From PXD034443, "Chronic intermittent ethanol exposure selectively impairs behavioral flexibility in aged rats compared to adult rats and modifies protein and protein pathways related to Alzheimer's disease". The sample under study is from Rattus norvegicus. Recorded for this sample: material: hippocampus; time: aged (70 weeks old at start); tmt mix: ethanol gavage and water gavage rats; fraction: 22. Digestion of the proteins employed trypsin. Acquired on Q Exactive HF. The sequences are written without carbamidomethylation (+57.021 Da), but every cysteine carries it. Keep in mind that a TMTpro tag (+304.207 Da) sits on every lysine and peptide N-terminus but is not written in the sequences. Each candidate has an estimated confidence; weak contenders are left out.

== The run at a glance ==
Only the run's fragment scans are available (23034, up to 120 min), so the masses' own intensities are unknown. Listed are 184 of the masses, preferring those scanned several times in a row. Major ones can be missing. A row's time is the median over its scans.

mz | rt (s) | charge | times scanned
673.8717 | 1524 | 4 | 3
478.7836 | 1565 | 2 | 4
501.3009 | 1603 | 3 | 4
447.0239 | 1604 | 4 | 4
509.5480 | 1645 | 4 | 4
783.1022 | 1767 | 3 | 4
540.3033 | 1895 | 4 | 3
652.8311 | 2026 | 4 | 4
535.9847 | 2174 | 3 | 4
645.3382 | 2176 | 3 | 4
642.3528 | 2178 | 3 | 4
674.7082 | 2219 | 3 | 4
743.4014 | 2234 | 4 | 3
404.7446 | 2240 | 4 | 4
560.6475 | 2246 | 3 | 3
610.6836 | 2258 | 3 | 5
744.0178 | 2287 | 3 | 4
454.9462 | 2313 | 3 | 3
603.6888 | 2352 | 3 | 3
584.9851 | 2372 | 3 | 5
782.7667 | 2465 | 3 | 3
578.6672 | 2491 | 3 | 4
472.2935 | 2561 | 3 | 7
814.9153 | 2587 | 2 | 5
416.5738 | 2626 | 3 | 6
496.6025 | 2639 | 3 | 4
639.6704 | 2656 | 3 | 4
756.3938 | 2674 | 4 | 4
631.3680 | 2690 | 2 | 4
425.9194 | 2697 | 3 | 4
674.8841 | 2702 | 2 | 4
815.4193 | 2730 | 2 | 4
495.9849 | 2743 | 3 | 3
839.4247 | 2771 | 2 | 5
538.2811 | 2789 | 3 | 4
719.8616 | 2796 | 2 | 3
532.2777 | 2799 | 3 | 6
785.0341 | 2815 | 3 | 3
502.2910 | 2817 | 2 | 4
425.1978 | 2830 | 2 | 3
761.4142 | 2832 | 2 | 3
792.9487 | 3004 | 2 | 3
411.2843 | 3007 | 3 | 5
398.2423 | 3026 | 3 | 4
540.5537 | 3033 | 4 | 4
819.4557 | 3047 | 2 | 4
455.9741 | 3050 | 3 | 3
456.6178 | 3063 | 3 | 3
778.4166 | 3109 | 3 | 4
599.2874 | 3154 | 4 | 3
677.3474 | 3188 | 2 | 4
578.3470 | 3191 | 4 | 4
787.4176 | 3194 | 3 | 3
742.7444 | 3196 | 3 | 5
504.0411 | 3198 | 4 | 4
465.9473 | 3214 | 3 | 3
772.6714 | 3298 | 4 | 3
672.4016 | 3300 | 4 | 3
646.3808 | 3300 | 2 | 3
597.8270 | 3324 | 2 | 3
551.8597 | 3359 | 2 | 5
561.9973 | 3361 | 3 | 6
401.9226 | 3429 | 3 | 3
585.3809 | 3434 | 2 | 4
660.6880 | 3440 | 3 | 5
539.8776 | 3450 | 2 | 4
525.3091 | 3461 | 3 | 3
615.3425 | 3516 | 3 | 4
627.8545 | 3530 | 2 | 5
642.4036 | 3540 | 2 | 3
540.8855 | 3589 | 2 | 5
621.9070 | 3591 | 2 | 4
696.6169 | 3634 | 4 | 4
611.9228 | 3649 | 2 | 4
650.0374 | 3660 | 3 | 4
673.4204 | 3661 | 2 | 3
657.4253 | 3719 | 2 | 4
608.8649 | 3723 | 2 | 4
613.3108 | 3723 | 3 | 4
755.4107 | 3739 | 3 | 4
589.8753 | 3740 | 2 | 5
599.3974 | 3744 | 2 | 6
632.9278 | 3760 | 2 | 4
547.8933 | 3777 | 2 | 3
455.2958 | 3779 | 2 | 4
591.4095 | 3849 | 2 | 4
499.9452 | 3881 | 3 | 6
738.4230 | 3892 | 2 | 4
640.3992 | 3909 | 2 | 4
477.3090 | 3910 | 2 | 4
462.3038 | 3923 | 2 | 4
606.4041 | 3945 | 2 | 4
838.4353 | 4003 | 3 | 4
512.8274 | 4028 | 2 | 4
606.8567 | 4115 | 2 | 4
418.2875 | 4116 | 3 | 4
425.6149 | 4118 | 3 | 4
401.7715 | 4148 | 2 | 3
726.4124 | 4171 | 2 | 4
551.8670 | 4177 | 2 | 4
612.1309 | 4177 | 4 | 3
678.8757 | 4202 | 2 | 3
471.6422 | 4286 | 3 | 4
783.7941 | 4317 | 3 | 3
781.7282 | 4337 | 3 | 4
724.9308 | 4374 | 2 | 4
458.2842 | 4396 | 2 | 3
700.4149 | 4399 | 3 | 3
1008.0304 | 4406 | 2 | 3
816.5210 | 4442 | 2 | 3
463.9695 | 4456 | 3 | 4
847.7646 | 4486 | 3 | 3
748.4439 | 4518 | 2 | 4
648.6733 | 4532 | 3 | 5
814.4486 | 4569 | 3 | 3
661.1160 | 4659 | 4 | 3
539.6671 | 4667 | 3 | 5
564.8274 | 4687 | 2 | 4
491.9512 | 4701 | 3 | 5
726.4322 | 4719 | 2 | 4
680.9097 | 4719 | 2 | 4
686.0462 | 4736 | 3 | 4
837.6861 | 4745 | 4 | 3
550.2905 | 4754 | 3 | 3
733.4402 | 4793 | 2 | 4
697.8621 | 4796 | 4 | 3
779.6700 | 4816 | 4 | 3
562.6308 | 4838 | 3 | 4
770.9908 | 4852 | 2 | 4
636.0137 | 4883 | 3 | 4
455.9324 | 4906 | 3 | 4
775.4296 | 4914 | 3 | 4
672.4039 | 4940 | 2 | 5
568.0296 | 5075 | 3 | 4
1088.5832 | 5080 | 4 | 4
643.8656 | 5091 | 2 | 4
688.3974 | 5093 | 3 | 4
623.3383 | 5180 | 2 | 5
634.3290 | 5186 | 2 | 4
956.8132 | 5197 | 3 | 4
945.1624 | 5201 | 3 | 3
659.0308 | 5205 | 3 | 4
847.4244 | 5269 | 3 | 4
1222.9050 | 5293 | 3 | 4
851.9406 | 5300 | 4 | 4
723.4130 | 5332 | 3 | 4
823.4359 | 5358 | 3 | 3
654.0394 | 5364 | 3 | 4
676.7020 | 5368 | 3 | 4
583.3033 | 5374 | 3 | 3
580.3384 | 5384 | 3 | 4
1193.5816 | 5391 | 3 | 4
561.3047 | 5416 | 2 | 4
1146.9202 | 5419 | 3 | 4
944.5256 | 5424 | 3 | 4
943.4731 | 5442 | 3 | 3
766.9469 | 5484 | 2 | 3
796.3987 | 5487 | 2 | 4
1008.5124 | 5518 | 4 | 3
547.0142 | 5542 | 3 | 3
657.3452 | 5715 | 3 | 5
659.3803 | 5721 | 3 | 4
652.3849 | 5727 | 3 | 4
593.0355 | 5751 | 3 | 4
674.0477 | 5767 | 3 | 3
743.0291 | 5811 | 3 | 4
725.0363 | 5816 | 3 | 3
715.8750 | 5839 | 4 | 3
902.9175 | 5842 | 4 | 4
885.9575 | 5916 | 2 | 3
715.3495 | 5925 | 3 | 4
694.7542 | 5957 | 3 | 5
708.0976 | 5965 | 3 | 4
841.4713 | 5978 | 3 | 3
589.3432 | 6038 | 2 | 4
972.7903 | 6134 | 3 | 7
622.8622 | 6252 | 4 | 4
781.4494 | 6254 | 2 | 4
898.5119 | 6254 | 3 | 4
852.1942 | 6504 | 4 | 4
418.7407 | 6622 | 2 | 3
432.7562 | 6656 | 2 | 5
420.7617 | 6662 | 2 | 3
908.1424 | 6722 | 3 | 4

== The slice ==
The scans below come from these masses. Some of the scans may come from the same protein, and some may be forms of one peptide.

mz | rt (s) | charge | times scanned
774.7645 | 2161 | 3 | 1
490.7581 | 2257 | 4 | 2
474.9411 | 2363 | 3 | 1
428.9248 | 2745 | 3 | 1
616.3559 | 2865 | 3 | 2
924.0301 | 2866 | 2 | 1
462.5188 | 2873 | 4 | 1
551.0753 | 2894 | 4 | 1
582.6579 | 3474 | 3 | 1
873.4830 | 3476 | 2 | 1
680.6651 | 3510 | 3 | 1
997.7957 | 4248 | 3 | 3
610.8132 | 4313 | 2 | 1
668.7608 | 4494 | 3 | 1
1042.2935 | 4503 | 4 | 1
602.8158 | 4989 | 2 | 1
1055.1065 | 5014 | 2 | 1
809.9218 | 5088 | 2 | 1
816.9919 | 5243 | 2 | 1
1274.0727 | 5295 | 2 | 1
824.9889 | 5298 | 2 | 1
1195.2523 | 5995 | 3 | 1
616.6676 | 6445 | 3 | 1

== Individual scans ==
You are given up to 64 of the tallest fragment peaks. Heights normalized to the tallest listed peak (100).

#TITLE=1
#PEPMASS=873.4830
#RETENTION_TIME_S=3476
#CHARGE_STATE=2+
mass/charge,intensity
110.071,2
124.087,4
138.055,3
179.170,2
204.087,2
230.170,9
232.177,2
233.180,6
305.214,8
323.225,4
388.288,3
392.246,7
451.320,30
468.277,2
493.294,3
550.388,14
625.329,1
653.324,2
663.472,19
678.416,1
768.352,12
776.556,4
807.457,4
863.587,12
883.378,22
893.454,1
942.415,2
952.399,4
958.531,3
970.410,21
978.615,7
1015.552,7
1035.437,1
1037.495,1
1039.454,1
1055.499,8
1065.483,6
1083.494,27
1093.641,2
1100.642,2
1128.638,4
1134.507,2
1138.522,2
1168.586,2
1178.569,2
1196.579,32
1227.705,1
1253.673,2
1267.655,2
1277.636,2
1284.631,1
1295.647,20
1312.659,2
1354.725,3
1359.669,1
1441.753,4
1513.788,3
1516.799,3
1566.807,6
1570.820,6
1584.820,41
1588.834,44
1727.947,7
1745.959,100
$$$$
Sequence: STCDDSILVK
Confidence: 98%
Annotated peaks: 451.320 -> y1 | 550.388 -> y2 | 663.472 -> y3 | 776.556 -> y4 | 863.587 -> y5 | 978.615 -> y6 | 1093.641 -> y7 | 1253.673 -> y8 | 1354.725 -> y9 | 392.246 -> b1 | 493.294 -> b2 | 653.324 -> b3 | 768.352 -> b4 | 883.378 -> b5 | 970.410 -> b6 | 1083.494 -> b7 | 1196.579 -> b8 | 1295.647 -> b9 | 952.399 -> b6-H2O | 1065.483 -> b7-H2O | 1178.569 -> b8-H2O | 1277.636 -> b9-H2O | 625.329 -> a3 | 942.415 -> a6 | 1055.499 -> a7 | 1168.586 -> a8 | 1267.655 -> a9 | 1745.959 -> prec | 305.214 -> whole tag

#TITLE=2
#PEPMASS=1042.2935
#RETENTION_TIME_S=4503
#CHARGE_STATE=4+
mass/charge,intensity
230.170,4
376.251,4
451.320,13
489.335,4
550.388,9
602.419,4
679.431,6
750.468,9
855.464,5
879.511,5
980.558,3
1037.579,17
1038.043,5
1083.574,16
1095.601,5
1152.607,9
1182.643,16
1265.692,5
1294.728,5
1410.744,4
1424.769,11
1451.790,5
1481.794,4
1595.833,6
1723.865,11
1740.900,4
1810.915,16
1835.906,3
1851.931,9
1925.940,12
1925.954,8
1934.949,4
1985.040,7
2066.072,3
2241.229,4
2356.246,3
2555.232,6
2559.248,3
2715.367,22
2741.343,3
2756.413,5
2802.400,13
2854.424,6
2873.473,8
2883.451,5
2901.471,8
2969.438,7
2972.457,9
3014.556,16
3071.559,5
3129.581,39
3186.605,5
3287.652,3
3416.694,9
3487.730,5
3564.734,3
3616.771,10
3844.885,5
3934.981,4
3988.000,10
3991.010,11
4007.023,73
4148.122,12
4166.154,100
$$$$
Sequence: ALLGFSSDVTDREDDKNQDSVIN[Deamidated]GTEAEVK
Confidence: 99%
Annotated peaks: 451.320 -> y1 | 550.388 -> y2 | 679.431 -> y3 | 750.468 -> y4 | 879.511 -> y5 | 1037.579 -> y7 | 1152.607 -> y8 | 1265.692 -> y9 | 1451.790 -> y11 | 2241.229 -> y15 | 2356.246 -> y16 | 2756.413 -> y19 | 3071.559 -> y22 | 3564.734 -> y27 | 376.251 -> b1 | 489.335 -> b2 | 602.419 -> b3 | 1095.601 -> b8 | 1410.744 -> b11 | 1810.915 -> b14 | 1925.940 -> b15 | 2715.367 -> b19 | 2802.400 -> b20 | 2901.471 -> b21 | 3014.556 -> b22 | 3129.581 -> b23 | 3186.605 -> b24 | 3287.652 -> b25 | 3416.694 -> b26 | 3487.730 -> b27 | 3616.771 -> b28 | 2854.424 -> y20-NH3 | 2883.451 -> b21-H2O | 2873.473 -> a21 | 1038.043 -> prec-NH3++++ | 4166.154 -> prec

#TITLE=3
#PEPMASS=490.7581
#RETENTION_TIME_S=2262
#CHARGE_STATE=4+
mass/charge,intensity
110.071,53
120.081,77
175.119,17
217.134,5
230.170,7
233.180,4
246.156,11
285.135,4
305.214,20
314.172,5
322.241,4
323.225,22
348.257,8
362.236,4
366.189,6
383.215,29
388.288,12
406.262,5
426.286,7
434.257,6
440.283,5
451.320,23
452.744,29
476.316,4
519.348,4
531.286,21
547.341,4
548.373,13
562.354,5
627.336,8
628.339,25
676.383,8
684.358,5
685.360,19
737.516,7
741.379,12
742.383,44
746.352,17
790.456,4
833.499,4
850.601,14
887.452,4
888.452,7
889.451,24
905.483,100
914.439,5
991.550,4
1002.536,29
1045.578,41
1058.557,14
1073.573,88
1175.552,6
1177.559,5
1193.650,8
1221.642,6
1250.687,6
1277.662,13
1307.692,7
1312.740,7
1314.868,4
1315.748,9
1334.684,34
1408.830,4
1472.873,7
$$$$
Sequence: GGVRDDPAFGGPFHAR
Confidence: 99%
Annotated peaks: 175.119 -> y1 | 246.156 -> y2 | 383.215 -> y3 | 627.336 -> y5 | 314.172 -> y5++ | 684.358 -> y6 | 741.379 -> y7 | 888.452 -> y8 | 362.236 -> b1 | 452.744 -> b6++ | 366.189 -> y3-NH3 | 887.452 -> b6-NH3 | 110.071 -> immonium H | 120.081 -> immonium F | 305.214 -> whole tag

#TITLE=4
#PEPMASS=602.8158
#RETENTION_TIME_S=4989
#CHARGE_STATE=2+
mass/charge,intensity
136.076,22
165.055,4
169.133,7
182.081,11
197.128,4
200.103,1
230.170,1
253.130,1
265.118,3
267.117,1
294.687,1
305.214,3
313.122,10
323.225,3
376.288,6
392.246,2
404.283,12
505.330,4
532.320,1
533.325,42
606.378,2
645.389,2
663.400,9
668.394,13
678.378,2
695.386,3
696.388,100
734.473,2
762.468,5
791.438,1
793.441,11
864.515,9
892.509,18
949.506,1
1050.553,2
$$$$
Sequence: VEYPVMY
Confidence: 99%
Annotated peaks: 182.081 -> y1 | 313.122 -> y2 | 404.283 -> b1 | 533.325 -> b2 | 696.388 -> b3 | 793.441 -> b4 | 892.509 -> b5 | 678.378 -> b3-H2O | 376.288 -> a1 | 505.330 -> a2 | 668.394 -> a3 | 864.515 -> a5 | 169.133 -> internal PV-CO | 197.128 -> internal PV | 136.076 -> immonium Y | 305.214 -> whole tag

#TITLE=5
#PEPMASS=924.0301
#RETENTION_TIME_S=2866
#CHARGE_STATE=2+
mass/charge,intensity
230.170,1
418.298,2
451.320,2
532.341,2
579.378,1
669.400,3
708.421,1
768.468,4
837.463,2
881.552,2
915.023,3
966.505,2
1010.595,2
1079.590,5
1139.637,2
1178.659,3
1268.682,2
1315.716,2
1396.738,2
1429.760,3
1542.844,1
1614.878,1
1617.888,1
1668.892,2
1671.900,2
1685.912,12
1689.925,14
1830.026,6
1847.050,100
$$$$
Sequence: LNHVLEEEQK
Confidence: 99%
Annotated peaks: 451.320 -> y1 | 579.378 -> y2 | 708.421 -> y3 | 837.463 -> y4 | 966.505 -> y5 | 1079.590 -> y6 | 1178.659 -> y7 | 1315.716 -> y8 | 1429.760 -> y9 | 418.298 -> b1 | 532.341 -> b2 | 669.400 -> b3 | 768.468 -> b4 | 881.552 -> b5 | 1010.595 -> b6 | 1139.637 -> b7 | 1268.682 -> b8 | 1396.738 -> b9 | 915.023 -> prec-H2O++ | 1847.050 -> prec

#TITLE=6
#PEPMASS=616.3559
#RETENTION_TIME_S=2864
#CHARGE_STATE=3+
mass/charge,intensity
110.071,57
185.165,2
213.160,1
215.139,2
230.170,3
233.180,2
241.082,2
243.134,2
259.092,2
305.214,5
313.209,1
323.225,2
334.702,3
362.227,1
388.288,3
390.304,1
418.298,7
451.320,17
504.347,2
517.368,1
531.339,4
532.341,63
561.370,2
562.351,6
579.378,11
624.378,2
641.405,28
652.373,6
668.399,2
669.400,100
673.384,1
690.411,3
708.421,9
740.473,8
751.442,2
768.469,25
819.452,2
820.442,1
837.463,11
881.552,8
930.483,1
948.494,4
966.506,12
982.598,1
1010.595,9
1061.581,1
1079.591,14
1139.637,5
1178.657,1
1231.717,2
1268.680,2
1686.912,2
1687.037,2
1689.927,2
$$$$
Same neutral mass as scan 5, in a different charge state and at about the same time. Recurring here: that scan's b8, y1, y2, y3, y4, y5, y6 and y7.
Sequence: LNHVLEEEQK
Confidence: 99%
Annotated peaks: 451.320 -> y1 | 579.378 -> y2 | 708.421 -> y3 | 837.463 -> y4 | 966.506 -> y5 | 1079.591 -> y6 | 1178.657 -> y7 | 418.298 -> b1 | 532.341 -> b2 | 669.400 -> b3 | 768.469 -> b4 | 881.552 -> b5 | 1010.595 -> b6 | 1139.637 -> b7 | 1268.680 -> b8 | 561.370 -> y2-H2O | 562.351 -> y2-NH3 | 690.411 -> y3-H2O | 819.452 -> y4-H2O | 820.442 -> y4-NH3 | 948.494 -> y5-H2O | 1061.581 -> y6-H2O | 652.373 -> b3-NH3 | 751.442 -> b4-NH3 | 390.304 -> a1 | 504.347 -> a2 | 641.405 -> a3 | 740.473 -> a4 | 982.598 -> a6 | 185.165 -> internal VL-CO | 213.160 -> internal VL | 215.139 -> internal LE-CO | 241.082 -> internal EE-H2O | 243.134 -> internal LE | 259.092 -> internal EE | 110.071 -> immonium H | 305.214 -> whole tag

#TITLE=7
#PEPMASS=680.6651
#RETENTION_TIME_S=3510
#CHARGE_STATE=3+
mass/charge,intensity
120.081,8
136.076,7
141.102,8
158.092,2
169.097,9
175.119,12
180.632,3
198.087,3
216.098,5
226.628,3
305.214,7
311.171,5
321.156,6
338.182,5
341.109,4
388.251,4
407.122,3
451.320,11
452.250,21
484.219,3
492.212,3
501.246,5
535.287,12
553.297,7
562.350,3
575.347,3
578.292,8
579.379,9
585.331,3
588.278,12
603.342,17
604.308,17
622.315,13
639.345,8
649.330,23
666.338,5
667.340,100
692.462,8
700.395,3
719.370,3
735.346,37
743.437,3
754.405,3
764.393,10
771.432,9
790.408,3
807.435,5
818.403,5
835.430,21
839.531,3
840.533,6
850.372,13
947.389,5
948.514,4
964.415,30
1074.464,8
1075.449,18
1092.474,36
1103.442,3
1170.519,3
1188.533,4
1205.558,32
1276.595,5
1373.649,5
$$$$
Sequence: M[Oxidation]TNPAIQNDFSYYR
Confidence: 99%
Annotated peaks: 175.119 -> y1 | 338.182 -> y2 | 501.246 -> y3 | 588.278 -> y4 | 735.346 -> y5 | 850.372 -> y6 | 964.415 -> y7 | 1092.474 -> y8 | 1205.558 -> y9 | 1276.595 -> y10 | 1373.649 -> y11 | 452.250 -> b1 | 553.297 -> b2 | 667.340 -> b3 | 764.393 -> b4 | 835.430 -> b5 | 948.514 -> b6 | 158.092 -> y1-NH3 | 321.156 -> y2-NH3 | 484.219 -> y3-NH3 | 947.389 -> y7-NH3 | 1074.464 -> y8-H2O | 1075.449 -> y8-NH3 | 1188.533 -> y9-NH3 | 535.287 -> b2-H2O | 603.342 -> b3-CH4SO | 649.330 -> b3-H2O | 700.395 -> b4-CH4SO | 771.432 -> b5-CH4SO | 818.403 -> b5-NH3 | 639.345 -> a3 | 807.435 -> a5 | 141.102 -> internal PA-CO | 169.097 -> internal PA | 198.087 -> internal TN-H2O | 216.098 -> internal TN | 120.081 -> immonium F | 136.076 -> immonium Y | 305.214 -> whole tag

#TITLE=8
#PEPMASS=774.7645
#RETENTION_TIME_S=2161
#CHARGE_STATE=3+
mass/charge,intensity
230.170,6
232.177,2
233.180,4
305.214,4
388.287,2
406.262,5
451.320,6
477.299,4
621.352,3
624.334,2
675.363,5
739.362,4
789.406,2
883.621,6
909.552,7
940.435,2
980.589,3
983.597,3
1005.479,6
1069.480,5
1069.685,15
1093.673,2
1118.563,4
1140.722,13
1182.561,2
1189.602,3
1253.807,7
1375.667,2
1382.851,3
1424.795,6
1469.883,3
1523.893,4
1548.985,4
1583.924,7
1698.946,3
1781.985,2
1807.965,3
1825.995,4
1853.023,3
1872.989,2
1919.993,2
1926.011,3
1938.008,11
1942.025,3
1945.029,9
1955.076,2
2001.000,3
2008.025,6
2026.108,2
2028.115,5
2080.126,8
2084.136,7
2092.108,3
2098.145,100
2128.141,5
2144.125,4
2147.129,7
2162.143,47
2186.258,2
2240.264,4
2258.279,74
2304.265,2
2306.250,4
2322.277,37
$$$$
Sequence: TAM[Oxidation]DNSEIAGEKK
Confidence: 99%
Annotated peaks: 451.320 -> y1 | 883.621 -> y2 | 1069.685 -> y4 | 1140.722 -> y5 | 1253.807 -> y6 | 1382.851 -> y7 | 1469.883 -> y8 | 1583.924 -> y9 | 1698.946 -> y10 | 406.262 -> b1 | 477.299 -> b2 | 624.334 -> b3 | 739.362 -> b4 | 940.435 -> b6 | 1069.480 -> b7 | 1182.561 -> b8 | 1781.985 -> y11-CH4SO | 1853.023 -> y12-CH4SO | 675.363 -> b4-CH4SO | 789.406 -> b5-CH4SO | 1005.479 -> b7-CH4SO | 1118.563 -> b8-CH4SO | 1189.602 -> b9-CH4SO | 1375.667 -> b11-CH4SO | 1807.965 -> b12-CH4SO | 2322.277 -> prec | 305.214 -> whole tag

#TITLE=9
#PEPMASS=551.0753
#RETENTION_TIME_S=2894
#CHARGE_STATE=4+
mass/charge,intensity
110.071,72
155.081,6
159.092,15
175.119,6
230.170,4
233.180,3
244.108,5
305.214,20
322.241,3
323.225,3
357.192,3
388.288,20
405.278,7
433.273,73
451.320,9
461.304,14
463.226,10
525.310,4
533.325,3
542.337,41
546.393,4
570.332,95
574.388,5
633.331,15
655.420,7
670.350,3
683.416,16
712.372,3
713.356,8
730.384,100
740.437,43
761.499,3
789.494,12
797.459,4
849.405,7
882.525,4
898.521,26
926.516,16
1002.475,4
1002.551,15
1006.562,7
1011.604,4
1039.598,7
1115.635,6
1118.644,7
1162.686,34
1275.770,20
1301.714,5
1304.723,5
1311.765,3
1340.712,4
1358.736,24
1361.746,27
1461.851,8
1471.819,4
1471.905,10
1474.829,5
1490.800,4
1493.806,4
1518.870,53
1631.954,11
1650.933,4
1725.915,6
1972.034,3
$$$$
Sequence: QHLGWIKPGLGSGSR
Confidence: 99%
Annotated peaks: 175.119 -> y1 | 463.226 -> y5 | 633.331 -> y7 | 730.384 -> y8 | 1162.686 -> y9 | 1275.770 -> y10 | 1461.851 -> y11 | 1518.870 -> y12 | 1631.954 -> y13 | 433.273 -> b1 | 570.332 -> b2 | 683.416 -> b3 | 740.437 -> b4 | 926.516 -> b5 | 1039.598 -> b6 | 1471.905 -> b7 | 712.372 -> y8-H2O | 713.356 -> y8-NH3 | 405.278 -> a1 | 542.337 -> a2 | 655.420 -> a3 | 898.521 -> a5 | 1011.604 -> a6 | 155.081 -> internal PG | 244.108 -> internal GW | 357.192 -> internal LGW | 546.393 -> internal IK | 789.494 -> internal GWIK | 110.071 -> immonium H | 159.092 -> immonium W | 305.214 -> whole tag

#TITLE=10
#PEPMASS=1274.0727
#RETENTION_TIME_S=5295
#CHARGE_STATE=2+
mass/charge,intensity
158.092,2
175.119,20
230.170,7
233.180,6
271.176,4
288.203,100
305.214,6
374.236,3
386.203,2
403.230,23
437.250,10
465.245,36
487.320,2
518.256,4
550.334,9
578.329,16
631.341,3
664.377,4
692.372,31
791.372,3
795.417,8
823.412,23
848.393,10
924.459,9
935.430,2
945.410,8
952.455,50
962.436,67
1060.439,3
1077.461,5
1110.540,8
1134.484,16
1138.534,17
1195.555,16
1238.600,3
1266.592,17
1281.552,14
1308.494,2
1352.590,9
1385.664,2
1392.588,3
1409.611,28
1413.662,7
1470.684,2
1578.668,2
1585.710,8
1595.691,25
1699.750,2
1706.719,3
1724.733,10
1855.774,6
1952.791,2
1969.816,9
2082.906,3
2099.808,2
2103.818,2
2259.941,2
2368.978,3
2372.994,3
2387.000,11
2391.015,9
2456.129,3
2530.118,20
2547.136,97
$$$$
Sequence: CINMEWGAFGDNGCLDDIR
Confidence: 99%
Annotated peaks: 175.119 -> y1 | 288.203 -> y2 | 403.230 -> y3 | 518.256 -> y4 | 631.341 -> y5 | 791.372 -> y6 | 848.393 -> y7 | 962.436 -> y8 | 1077.461 -> y9 | 1134.484 -> y10 | 1281.552 -> y11 | 1352.590 -> y12 | 1409.611 -> y13 | 1595.691 -> y14 | 1724.733 -> y15 | 1855.774 -> y16 | 1969.816 -> y17 | 2082.906 -> y18 | 465.245 -> b1 | 578.329 -> b2 | 692.372 -> b3 | 823.412 -> b4 | 952.455 -> b5 | 1138.534 -> b6 | 1195.555 -> b7 | 1266.592 -> b8 | 1413.662 -> b9 | 1470.684 -> b10 | 1585.710 -> b11 | 1699.750 -> b12 | 2259.941 -> b17 | 158.092 -> y1-NH3 | 271.176 -> y2-NH3 | 386.203 -> y3-NH3 | 945.410 -> y8-NH3 | 1060.439 -> y9-NH3 | 1392.588 -> y13-NH3 | 1578.668 -> y14-NH3 | 1706.719 -> y15-H2O | 1952.791 -> y17-NH3 | 935.430 -> b5-NH3 | 437.250 -> a1 | 550.334 -> a2 | 664.377 -> a3 | 795.417 -> a4 | 924.459 -> a5 | 1110.540 -> a6 | 1238.600 -> a8 | 1385.664 -> a9 | 2547.136 -> prec | 305.214 -> whole tag

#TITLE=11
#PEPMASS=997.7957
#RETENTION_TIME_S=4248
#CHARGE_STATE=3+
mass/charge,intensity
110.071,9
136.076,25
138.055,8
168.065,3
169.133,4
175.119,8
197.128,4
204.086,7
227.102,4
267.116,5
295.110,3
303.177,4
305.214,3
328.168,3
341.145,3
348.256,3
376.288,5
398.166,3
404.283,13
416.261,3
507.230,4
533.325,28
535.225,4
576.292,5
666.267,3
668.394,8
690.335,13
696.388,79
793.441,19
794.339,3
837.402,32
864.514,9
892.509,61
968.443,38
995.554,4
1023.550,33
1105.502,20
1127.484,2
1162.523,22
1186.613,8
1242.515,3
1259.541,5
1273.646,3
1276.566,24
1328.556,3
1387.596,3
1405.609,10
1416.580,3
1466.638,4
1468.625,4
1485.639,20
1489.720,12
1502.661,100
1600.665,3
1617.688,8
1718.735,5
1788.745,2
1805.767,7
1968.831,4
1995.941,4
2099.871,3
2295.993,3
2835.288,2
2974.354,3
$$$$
Compared with scan 4, the neutral mass is about 1786.75 Da heavier. The peaks in common include scan 4's b1, b2, b3, b4 and b5. Shifted by that mass: that scan's y1 to 1968.831 (y16 here), y2 to 2099.871 (y17 here).
Sequence: VEYPVMYSTDPENGHMFNCIQR
Confidence: 99%
Annotated peaks: 175.119 -> y1 | 303.177 -> y2 | 416.261 -> y3 | 576.292 -> y4 | 690.335 -> y5 | 837.402 -> y6 | 968.443 -> y7 | 1105.502 -> y8 | 1162.523 -> y9 | 1276.566 -> y10 | 1405.609 -> y11 | 1502.661 -> y12 | 1617.688 -> y13 | 1718.735 -> y14 | 1805.767 -> y15 | 1968.831 -> y16 | 2099.871 -> y17 | 2295.993 -> y19 | 404.283 -> b1 | 533.325 -> b2 | 696.388 -> b3 | 793.441 -> b4 | 892.509 -> b5 | 1023.550 -> b6 | 1186.613 -> b7 | 1273.646 -> b8 | 1489.720 -> b10 | 1259.541 -> y10-NH3 | 1387.596 -> y11-H2O | 1485.639 -> y12-NH3 | 1600.665 -> y13-NH3 | 1788.745 -> y15-NH3 | 376.288 -> a1 | 668.394 -> a3 | 864.514 -> a5 | 995.554 -> a6 | 169.133 -> internal PV-CO | 197.128 -> internal PV | 227.102 -> internal PE | 267.116 -> internal MY-CO | 295.110 -> internal MY | 328.168 -> internal PVM | 341.145 -> internal PEN | 398.166 -> internal PENG | 535.225 -> internal PENGH | 666.267 -> internal PENGHM | 110.071 -> immonium H | 136.076 -> immonium Y | 305.214 -> whole tag

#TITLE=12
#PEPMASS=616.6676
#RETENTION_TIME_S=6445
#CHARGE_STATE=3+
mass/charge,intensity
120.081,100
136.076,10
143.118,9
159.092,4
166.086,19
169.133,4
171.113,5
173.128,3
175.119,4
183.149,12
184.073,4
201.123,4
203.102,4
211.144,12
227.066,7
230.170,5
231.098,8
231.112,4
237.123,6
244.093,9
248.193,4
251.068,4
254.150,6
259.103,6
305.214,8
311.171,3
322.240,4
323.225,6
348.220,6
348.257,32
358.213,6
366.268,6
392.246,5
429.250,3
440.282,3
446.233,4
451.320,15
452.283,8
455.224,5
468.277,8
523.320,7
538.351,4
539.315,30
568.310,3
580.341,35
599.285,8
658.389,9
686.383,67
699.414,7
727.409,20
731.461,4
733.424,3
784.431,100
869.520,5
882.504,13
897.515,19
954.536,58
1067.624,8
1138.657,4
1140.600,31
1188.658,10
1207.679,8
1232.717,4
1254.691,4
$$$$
Sequence: FAGFGIGLASLFTEN
Confidence: 99%
Annotated peaks: 452.283 -> b1 | 523.320 -> b2 | 580.341 -> b3 | 727.409 -> b4 | 784.431 -> b5 | 897.515 -> b6 | 954.536 -> b7 | 1067.624 -> b8 | 1138.657 -> b9 | 244.093 -> y2-H2O | 1207.679 -> b10-H2O | 699.414 -> a4 | 869.520 -> a6 | 143.118 -> internal GI-CO | 171.113 -> internal GI | 173.128 -> internal SL-CO | 201.123 -> internal SL | 203.102 -> internal TE-CO | 231.098 -> internal TE | 120.081 -> immonium F | 305.214 -> whole tag

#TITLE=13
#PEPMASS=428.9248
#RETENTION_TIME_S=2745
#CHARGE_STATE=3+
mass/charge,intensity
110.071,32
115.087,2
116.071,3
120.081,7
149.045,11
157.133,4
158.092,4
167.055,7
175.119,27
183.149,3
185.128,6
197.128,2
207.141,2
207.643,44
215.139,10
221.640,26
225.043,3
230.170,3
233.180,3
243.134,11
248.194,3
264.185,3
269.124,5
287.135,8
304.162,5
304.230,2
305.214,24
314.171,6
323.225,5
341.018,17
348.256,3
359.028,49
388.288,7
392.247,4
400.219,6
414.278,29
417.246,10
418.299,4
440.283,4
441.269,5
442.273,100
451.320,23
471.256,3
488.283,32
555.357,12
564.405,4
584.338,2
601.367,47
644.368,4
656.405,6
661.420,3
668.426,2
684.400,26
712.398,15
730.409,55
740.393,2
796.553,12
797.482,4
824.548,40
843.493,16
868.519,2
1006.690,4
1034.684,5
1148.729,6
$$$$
Sequence: HIELALER
Confidence: 99%
Annotated peaks: 175.119 -> y1 | 304.162 -> y2 | 417.246 -> y3 | 488.283 -> y4 | 601.367 -> y5 | 730.409 -> y6 | 843.493 -> y7 | 442.273 -> b1 | 221.640 -> b1++ | 555.357 -> b2 | 684.400 -> b3 | 797.482 -> b4 | 868.519 -> b5 | 158.092 -> y1-NH3 | 287.135 -> y2-NH3 | 400.219 -> y3-NH3 | 471.256 -> y4-NH3 | 584.338 -> y5-NH3 | 712.398 -> y6-H2O | 414.278 -> a1 | 656.405 -> a3 | 157.133 -> internal LA-CO | 185.128 -> internal LA | 215.139 -> internal IE-CO | 243.134 -> internal IE | 314.171 -> internal ELA | 110.071 -> immonium H | 305.214 -> whole tag

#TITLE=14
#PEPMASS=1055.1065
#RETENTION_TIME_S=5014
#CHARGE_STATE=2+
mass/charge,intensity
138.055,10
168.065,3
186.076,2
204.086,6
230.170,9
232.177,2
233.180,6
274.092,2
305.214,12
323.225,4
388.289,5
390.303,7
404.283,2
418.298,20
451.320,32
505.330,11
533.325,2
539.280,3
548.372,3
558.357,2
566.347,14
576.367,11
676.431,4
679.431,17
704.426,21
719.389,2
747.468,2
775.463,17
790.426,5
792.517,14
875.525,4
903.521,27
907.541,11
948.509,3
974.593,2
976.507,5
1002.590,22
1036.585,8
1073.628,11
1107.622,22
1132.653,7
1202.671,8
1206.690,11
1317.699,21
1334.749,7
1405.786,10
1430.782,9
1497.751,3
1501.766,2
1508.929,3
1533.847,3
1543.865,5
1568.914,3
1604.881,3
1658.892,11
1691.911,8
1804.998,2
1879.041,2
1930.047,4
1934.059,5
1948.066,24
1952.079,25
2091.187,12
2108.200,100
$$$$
Sequence: LSAQAQVAEDILDK
Confidence: 99%
Annotated peaks: 451.320 -> y1 | 566.347 -> y2 | 679.431 -> y3 | 792.517 -> y4 | 907.541 -> y5 | 1036.585 -> y6 | 1107.622 -> y7 | 1206.690 -> y8 | 1334.749 -> y9 | 1405.786 -> y10 | 1533.847 -> y11 | 1604.881 -> y12 | 1691.911 -> y13 | 418.298 -> b1 | 505.330 -> b2 | 576.367 -> b3 | 704.426 -> b4 | 775.463 -> b5 | 903.521 -> b6 | 1002.590 -> b7 | 1073.628 -> b8 | 1202.671 -> b9 | 1317.699 -> b10 | 1430.782 -> b11 | 1543.865 -> b12 | 1658.892 -> b13 | 558.357 -> b3-H2O | 390.303 -> a1 | 548.372 -> a3 | 676.431 -> a4 | 747.468 -> a5 | 875.525 -> a6 | 974.593 -> a7 | 305.214 -> whole tag

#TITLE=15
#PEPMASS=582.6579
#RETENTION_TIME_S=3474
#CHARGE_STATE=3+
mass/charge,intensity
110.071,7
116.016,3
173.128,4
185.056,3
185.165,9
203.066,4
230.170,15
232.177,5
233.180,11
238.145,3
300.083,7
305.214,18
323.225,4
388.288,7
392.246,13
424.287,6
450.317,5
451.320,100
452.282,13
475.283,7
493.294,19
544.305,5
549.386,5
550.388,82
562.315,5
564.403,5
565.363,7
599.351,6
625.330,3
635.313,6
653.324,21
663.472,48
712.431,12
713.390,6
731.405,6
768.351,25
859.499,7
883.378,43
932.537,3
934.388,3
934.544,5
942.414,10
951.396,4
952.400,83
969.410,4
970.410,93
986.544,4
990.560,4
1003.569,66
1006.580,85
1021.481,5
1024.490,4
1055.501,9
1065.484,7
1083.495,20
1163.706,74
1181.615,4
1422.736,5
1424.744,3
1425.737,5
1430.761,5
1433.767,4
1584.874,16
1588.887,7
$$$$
The same neutral mass as scan 1, in a different charge state and at about the same time. The peaks in common include that scan's b3, b4, b5, b6, b7, y1, y2 and y3.
Sequence: STCDDSILVK
Confidence: 98%
Annotated peaks: 451.320 -> y1 | 550.388 -> y2 | 663.472 -> y3 | 392.246 -> b1 | 493.294 -> b2 | 653.324 -> b3 | 768.351 -> b4 | 883.378 -> b5 | 970.410 -> b6 | 1083.495 -> b7 | 475.283 -> b2-H2O | 635.313 -> b3-H2O | 952.400 -> b6-H2O | 1065.484 -> b7-H2O | 625.330 -> a3 | 942.414 -> a6 | 1055.501 -> a7 | 185.056 -> internal DS-H2O | 203.066 -> internal DS | 305.214 -> whole tag

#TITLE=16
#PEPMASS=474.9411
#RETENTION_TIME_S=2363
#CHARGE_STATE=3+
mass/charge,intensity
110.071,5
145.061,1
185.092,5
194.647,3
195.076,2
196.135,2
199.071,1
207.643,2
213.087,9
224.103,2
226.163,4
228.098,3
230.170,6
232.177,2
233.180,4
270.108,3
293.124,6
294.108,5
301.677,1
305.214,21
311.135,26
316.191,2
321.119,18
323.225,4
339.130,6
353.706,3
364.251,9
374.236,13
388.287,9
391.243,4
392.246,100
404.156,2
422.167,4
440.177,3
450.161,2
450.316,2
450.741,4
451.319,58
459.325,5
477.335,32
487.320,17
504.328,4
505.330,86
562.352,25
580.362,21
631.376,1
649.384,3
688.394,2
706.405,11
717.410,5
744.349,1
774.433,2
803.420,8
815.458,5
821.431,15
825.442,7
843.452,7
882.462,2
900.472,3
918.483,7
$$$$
Sequence: SIPDGS[Dehydrated]EK
Confidence: 90%
Annotated peaks: 451.319 -> y1 | 226.163 -> y1++ | 580.362 -> y2 | 649.384 -> y3 | 706.405 -> y4 | 353.706 -> y4++ | 821.431 -> y5 | 918.483 -> y6 | 392.246 -> b1 | 505.330 -> b2 | 717.410 -> b4 | 774.433 -> b5 | 843.452 -> b6 | 562.352 -> y2-H2O | 631.376 -> y3-H2O | 316.191 -> y3-H2O++ | 688.394 -> y4-H2O | 803.420 -> y5-H2O | 900.472 -> y6-H2O | 450.741 -> y6-H2O++ | 487.320 -> b2-H2O | 825.442 -> b6-H2O | 364.251 -> a1 | 477.335 -> a2 | 815.458 -> a6 | 185.092 -> internal PD-CO | 199.071 -> internal S[Dehydrated]E | 213.087 -> internal PD | 270.108 -> internal PDG | 339.130 -> internal PDGS[Dehydrated] | 305.214 -> whole tag

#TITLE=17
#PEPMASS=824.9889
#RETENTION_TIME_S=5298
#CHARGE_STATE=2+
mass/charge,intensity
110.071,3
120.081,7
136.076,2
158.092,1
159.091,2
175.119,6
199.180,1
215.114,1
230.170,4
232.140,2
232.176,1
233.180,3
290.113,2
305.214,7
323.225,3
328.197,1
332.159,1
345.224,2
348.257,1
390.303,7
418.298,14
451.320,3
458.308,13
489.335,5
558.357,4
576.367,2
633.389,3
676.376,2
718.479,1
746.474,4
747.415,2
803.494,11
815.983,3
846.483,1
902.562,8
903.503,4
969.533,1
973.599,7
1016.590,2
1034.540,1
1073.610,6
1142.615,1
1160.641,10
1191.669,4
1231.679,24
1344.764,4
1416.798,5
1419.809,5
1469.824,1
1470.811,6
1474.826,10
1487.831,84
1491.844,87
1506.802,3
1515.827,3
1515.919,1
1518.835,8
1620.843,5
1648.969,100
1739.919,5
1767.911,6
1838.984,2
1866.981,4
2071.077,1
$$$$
Sequence: IASGLGVAW[Dioxidation]IIGR
Confidence: 90%
Annotated peaks: 175.119 -> y1 | 232.140 -> y2 | 345.224 -> y3 | 458.308 -> y4 | 676.376 -> y5 | 747.415 -> y6 | 846.483 -> y7 | 903.503 -> y8 | 1016.590 -> y9 | 1073.610 -> y10 | 1160.641 -> y11 | 1231.679 -> y12 | 418.298 -> b1 | 489.335 -> b2 | 576.367 -> b3 | 633.389 -> b4 | 746.474 -> b5 | 803.494 -> b6 | 902.562 -> b7 | 973.599 -> b8 | 1191.669 -> b9 | 158.092 -> y1-NH3 | 215.114 -> y2-NH3 | 328.197 -> y3-NH3 | 558.357 -> b3-H2O | 390.303 -> a1 | 718.479 -> a5 | 815.983 -> prec-H2O++ | 1648.969 -> prec | 159.091 -> immonium W | 305.214 -> whole tag

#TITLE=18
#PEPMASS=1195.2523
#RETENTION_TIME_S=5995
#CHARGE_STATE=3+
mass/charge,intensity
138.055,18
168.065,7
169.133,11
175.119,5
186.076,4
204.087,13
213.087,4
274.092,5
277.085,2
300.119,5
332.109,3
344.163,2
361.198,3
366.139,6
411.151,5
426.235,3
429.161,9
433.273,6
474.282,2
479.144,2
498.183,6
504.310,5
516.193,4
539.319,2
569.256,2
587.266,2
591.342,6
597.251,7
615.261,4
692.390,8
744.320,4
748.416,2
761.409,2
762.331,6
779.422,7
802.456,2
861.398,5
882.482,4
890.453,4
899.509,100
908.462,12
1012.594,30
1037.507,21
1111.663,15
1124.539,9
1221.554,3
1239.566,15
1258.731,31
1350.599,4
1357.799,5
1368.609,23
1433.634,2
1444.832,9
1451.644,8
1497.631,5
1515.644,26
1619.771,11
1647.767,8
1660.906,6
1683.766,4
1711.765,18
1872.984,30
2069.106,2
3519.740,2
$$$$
Sequence: QASTSEESDEM[Oxidation]PVPDSESVFVIPGSALLWR
Confidence: 99%
Annotated peaks: 175.119 -> y1 | 361.198 -> y2 | 474.282 -> y3 | 802.456 -> y7 | 899.509 -> y8 | 1012.594 -> y9 | 1111.663 -> y10 | 1258.731 -> y11 | 1357.799 -> y12 | 1444.832 -> y13 | 1660.906 -> y15 | 1872.984 -> y17 | 2069.106 -> y19 | 433.273 -> b1 | 504.310 -> b2 | 591.342 -> b3 | 692.390 -> b4 | 779.422 -> b5 | 908.462 -> b6 | 1037.507 -> b7 | 1124.539 -> b8 | 1239.566 -> b9 | 1368.609 -> b10 | 1515.644 -> b11 | 1711.765 -> b13 | 882.482 -> y8-NH3 | 761.409 -> b5-H2O | 890.453 -> b6-H2O | 1221.554 -> b9-H2O | 1350.599 -> b10-H2O | 1451.644 -> b11-CH4SO | 1497.631 -> b11-H2O | 1647.767 -> b13-CH4SO | 1683.766 -> a13 | 213.087 -> internal PD | 277.085 -> internal EM[Oxidation] | 300.119 -> internal PDS | 332.109 -> internal ESD | 344.163 -> internal M[Oxidation]PV | 426.235 -> internal PGSAL | 429.161 -> internal PDSE | 479.144 -> internal SDEM[Oxidation] | 516.193 -> internal PDSES | 539.319 -> internal PGSALL | 615.261 -> internal PDSESV

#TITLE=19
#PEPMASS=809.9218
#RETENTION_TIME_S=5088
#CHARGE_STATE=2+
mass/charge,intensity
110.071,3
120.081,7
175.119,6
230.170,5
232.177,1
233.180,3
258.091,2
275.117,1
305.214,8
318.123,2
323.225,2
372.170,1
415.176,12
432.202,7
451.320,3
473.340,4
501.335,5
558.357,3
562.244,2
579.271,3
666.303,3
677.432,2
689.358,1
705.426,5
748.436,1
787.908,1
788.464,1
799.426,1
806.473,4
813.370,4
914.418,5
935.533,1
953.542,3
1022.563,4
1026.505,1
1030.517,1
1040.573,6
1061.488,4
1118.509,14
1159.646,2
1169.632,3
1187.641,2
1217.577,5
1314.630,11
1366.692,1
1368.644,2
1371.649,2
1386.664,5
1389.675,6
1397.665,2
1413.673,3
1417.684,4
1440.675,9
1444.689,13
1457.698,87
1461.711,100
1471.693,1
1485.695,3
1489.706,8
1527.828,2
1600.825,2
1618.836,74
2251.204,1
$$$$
Sequence: PVGFTFSFPCR
Confidence: 99%
Annotated peaks: 175.119 -> y1 | 432.202 -> y3 | 579.271 -> y4 | 666.303 -> y5 | 813.370 -> y6 | 914.418 -> y7 | 1061.488 -> y8 | 1118.509 -> y9 | 1217.577 -> y10 | 501.335 -> b2 | 558.357 -> b3 | 705.426 -> b4 | 806.473 -> b5 | 953.542 -> b6 | 1040.573 -> b7 | 1187.641 -> b8 | 318.123 -> y2-NH3 | 415.176 -> y3-NH3 | 562.244 -> y4-NH3 | 788.464 -> b5-H2O | 935.533 -> b6-H2O | 1022.563 -> b7-H2O | 1169.632 -> b8-H2O | 473.340 -> a2 | 677.432 -> a4 | 1159.646 -> a8 | 1618.836 -> prec | 120.081 -> immonium F | 305.214 -> whole tag

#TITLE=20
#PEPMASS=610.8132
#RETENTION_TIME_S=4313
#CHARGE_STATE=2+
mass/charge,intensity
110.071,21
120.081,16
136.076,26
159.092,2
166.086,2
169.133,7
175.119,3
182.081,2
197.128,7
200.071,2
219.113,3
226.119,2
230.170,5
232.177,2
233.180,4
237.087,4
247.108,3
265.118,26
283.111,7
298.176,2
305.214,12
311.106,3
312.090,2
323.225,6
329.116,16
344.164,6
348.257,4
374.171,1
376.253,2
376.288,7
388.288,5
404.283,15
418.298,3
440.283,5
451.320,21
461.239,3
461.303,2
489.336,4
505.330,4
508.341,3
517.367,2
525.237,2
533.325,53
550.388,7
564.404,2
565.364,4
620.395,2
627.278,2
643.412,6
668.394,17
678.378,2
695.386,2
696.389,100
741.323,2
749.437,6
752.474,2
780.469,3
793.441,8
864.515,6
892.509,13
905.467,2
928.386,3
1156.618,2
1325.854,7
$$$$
Relative to scan 4, this peptide measures about 15.99 Da heavier. Recurring here: scan 4's b1, b2, b3, b4, b5 and y1. Moved by the same mass: that scan's y2 to 329.116.
Sequence: VEYPVM[Oxidation]Y
Confidence: 99%
Annotated peaks: 182.081 -> y1 | 329.116 -> y2 | 525.237 -> y4 | 404.283 -> b1 | 533.325 -> b2 | 696.389 -> b3 | 793.441 -> b4 | 892.509 -> b5 | 265.118 -> y2-CH4SO | 311.106 -> y2-H2O | 461.239 -> y4-CH4SO | 678.378 -> b3-H2O | 376.288 -> a1 | 505.330 -> a2 | 668.394 -> a3 | 864.515 -> a5 | 169.133 -> internal PV-CO | 197.128 -> internal PV | 344.164 -> internal PVM[Oxidation] | 136.076 -> immonium Y | 305.214 -> whole tag

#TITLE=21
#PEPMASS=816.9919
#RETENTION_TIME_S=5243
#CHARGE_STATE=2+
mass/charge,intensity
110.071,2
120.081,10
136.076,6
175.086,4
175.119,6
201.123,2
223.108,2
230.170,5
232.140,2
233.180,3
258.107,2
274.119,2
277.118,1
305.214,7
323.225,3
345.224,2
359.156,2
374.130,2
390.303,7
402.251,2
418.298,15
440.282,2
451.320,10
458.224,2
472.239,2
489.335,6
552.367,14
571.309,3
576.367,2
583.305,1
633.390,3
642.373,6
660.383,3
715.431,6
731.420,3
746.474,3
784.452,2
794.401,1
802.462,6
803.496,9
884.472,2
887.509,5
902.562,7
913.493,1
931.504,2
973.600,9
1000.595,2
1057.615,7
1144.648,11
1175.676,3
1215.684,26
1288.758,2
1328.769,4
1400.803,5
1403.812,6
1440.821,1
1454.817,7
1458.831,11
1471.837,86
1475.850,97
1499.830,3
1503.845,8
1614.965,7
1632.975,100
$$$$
Against scan 17, this peptide measures about 15.99 Da lighter. The peaks in common include scan 17's b4, b5, b6, b7, b8, y1, y2 and y3. Moved by the same mass: scan 17's b9 to 1175.676, y5 to 660.383, y6 to 731.420, y8 to 887.509, y9 to 1000.595.
Sequence: IASGLGVAW[Oxidation]IIGR
Confidence: 90%
Annotated peaks: 175.119 -> y1 | 232.140 -> y2 | 345.224 -> y3 | 660.383 -> y5 | 731.420 -> y6 | 887.509 -> y8 | 1000.595 -> y9 | 1057.615 -> y10 | 1144.648 -> y11 | 1215.684 -> y12 | 418.298 -> b1 | 489.335 -> b2 | 576.367 -> b3 | 633.390 -> b4 | 746.474 -> b5 | 803.496 -> b6 | 902.562 -> b7 | 973.600 -> b8 | 1175.676 -> b9 | 1288.758 -> b10 | 390.303 -> a1 | 1632.975 -> prec | 305.214 -> whole tag

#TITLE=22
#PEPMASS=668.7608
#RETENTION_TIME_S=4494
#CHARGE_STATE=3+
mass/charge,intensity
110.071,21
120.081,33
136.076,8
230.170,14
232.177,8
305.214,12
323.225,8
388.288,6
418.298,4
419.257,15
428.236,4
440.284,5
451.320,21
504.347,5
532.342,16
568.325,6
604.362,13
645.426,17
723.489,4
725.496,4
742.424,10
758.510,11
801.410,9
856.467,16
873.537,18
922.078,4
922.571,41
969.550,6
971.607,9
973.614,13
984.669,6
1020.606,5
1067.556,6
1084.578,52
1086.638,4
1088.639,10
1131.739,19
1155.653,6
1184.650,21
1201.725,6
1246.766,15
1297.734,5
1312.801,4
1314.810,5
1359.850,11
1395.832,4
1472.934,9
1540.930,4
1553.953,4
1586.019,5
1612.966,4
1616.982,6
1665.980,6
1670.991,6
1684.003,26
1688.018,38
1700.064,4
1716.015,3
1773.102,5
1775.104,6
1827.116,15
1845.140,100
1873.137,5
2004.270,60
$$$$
Sequence: NILIDFTKK
Confidence: 99%
Annotated peaks: 451.320 -> y1 | 984.669 -> y3 | 1131.739 -> y4 | 1246.766 -> y5 | 1359.850 -> y6 | 1472.934 -> y7 | 1586.019 -> y8 | 419.257 -> b1 | 532.342 -> b2 | 645.426 -> b3 | 758.510 -> b4 | 873.537 -> b5 | 1020.606 -> b6 | 1553.953 -> b8 | 504.347 -> a2 | 2004.270 -> prec | 120.081 -> immonium F | 305.214 -> whole tag

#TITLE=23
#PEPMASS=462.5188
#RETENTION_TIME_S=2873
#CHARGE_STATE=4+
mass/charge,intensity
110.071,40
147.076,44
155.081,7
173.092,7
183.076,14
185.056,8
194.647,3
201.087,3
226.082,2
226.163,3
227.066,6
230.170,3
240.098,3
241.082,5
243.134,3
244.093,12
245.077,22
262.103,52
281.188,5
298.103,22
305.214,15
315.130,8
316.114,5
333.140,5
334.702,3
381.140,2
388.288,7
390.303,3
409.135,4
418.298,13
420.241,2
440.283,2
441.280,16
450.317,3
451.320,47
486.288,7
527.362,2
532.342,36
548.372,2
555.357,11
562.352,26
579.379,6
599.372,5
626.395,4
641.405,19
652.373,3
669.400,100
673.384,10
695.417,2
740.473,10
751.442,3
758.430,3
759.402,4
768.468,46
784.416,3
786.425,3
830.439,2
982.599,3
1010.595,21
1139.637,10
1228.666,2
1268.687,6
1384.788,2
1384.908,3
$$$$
The same neutral mass as scan 6, in a different charge state and at about the same time. Shared peaks include that scan's b2, b3, b4, b6, b7, b8, y1 and y2.
Sequence: LNHVLEEEQK
Confidence: 99%
Annotated peaks: 451.320 -> y1 | 226.163 -> y1++ | 579.379 -> y2 | 418.298 -> b1 | 532.342 -> b2 | 669.400 -> b3 | 768.468 -> b4 | 441.280 -> b5++ | 1010.595 -> b6 | 1139.637 -> b7 | 1268.687 -> b8 | 562.352 -> y2-NH3 | 652.373 -> b3-NH3 | 751.442 -> b4-NH3 | 390.303 -> a1 | 641.405 -> a3 | 740.473 -> a4 | 982.599 -> a6 | 243.134 -> internal LE | 110.071 -> immonium H | 305.214 -> whole tag

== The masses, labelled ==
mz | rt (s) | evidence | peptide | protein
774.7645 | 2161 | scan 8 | TAM[Oxidation]DNSEIAGEKK | Immt
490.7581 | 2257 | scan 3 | GGVRDDPAFGGPFHAR | Slc25a46
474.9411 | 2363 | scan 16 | SIPDGS[Dehydrated]EK | Hk1
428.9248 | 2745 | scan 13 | HIELALER | Immt
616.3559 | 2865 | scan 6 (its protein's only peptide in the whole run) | LNHVLEEEQK | Coq9 (rests on one peptide)
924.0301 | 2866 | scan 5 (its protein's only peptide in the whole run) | LNHVLEEEQK | Coq9 (rests on one peptide)
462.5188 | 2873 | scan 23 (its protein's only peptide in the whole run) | LNHVLEEEQK | Coq9 (rests on one peptide)
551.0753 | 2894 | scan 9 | QHLGWIKPGLGSGSR | Mgst3
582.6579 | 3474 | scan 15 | STCDDSILVK | Hk1 (or a close relative)
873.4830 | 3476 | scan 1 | STCDDSILVK | Hk1 (or a close relative)
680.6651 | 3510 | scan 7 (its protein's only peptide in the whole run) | M[Oxidation]TNPAIQNDFSYYR | Cyrib (rests on one peptide)
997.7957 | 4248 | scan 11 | VEYPVMYSTDPENGHMFNCIQR | Mgst3
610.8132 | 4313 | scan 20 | VEYPVM[Oxidation]Y | Mgst3
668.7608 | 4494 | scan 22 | NILIDFTKK | Hk1
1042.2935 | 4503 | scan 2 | ALLGFSSDVTDREDDKNQDSVIN[Deamidated]GTEAEVK | Strn
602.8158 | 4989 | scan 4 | VEYPVMY | Mgst3
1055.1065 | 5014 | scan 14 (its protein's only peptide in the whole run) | LSAQAQVAEDILDK | Gapvd1 (rests on one peptide)
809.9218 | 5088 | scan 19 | PVGFTFSFPCR | Hk1
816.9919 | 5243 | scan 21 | IASGLGVAW[Oxidation]IIGR | Mgst3
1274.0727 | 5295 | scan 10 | CINMEWGAFGDNGCLDDIR | Hk1
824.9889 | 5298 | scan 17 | IASGLGVAW[Dioxidation]IIGR | Mgst3
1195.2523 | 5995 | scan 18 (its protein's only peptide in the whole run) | QASTSEESDEM[Oxidation]PVPDSESVFVIPGSALLWR | Osbpl1a (rests on one peptide)
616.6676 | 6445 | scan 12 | FAGFGIGLASLFTEN | Slc25a46

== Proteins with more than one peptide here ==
- Scans 1, 10, 15, 16, 19 and 22: 5 peptides of Hexokinase-1 (Hk1, P05708). These scans cover residues 70-77, 149-159, 704-722, 756-764 and 811-820 of its 918 residues. 1 of the peptides could also come from a close relative.
- Scans 3 and 12: 2 peptides of Mitochondrial outer membrane protein SLC25A46 (Slc25a46, Q5EB62). These scans cover residues 16-31 and 100-114 of its 418 residues.
- Scans 4, 9, 11, 17, 20 and 21: 4 peptides of Microsomal glutathione S-transferase 3 (Mgst3, D4ADS4). These scans cover residues 107-128, 154-166 and 204-218 of its 221 residues.
- Scans 8 and 13: 2 peptides of MICOS complex subunit Mic60 (Immt, Q3KR86). These scans cover residues 210-222 and 381-388 of its 609 residues.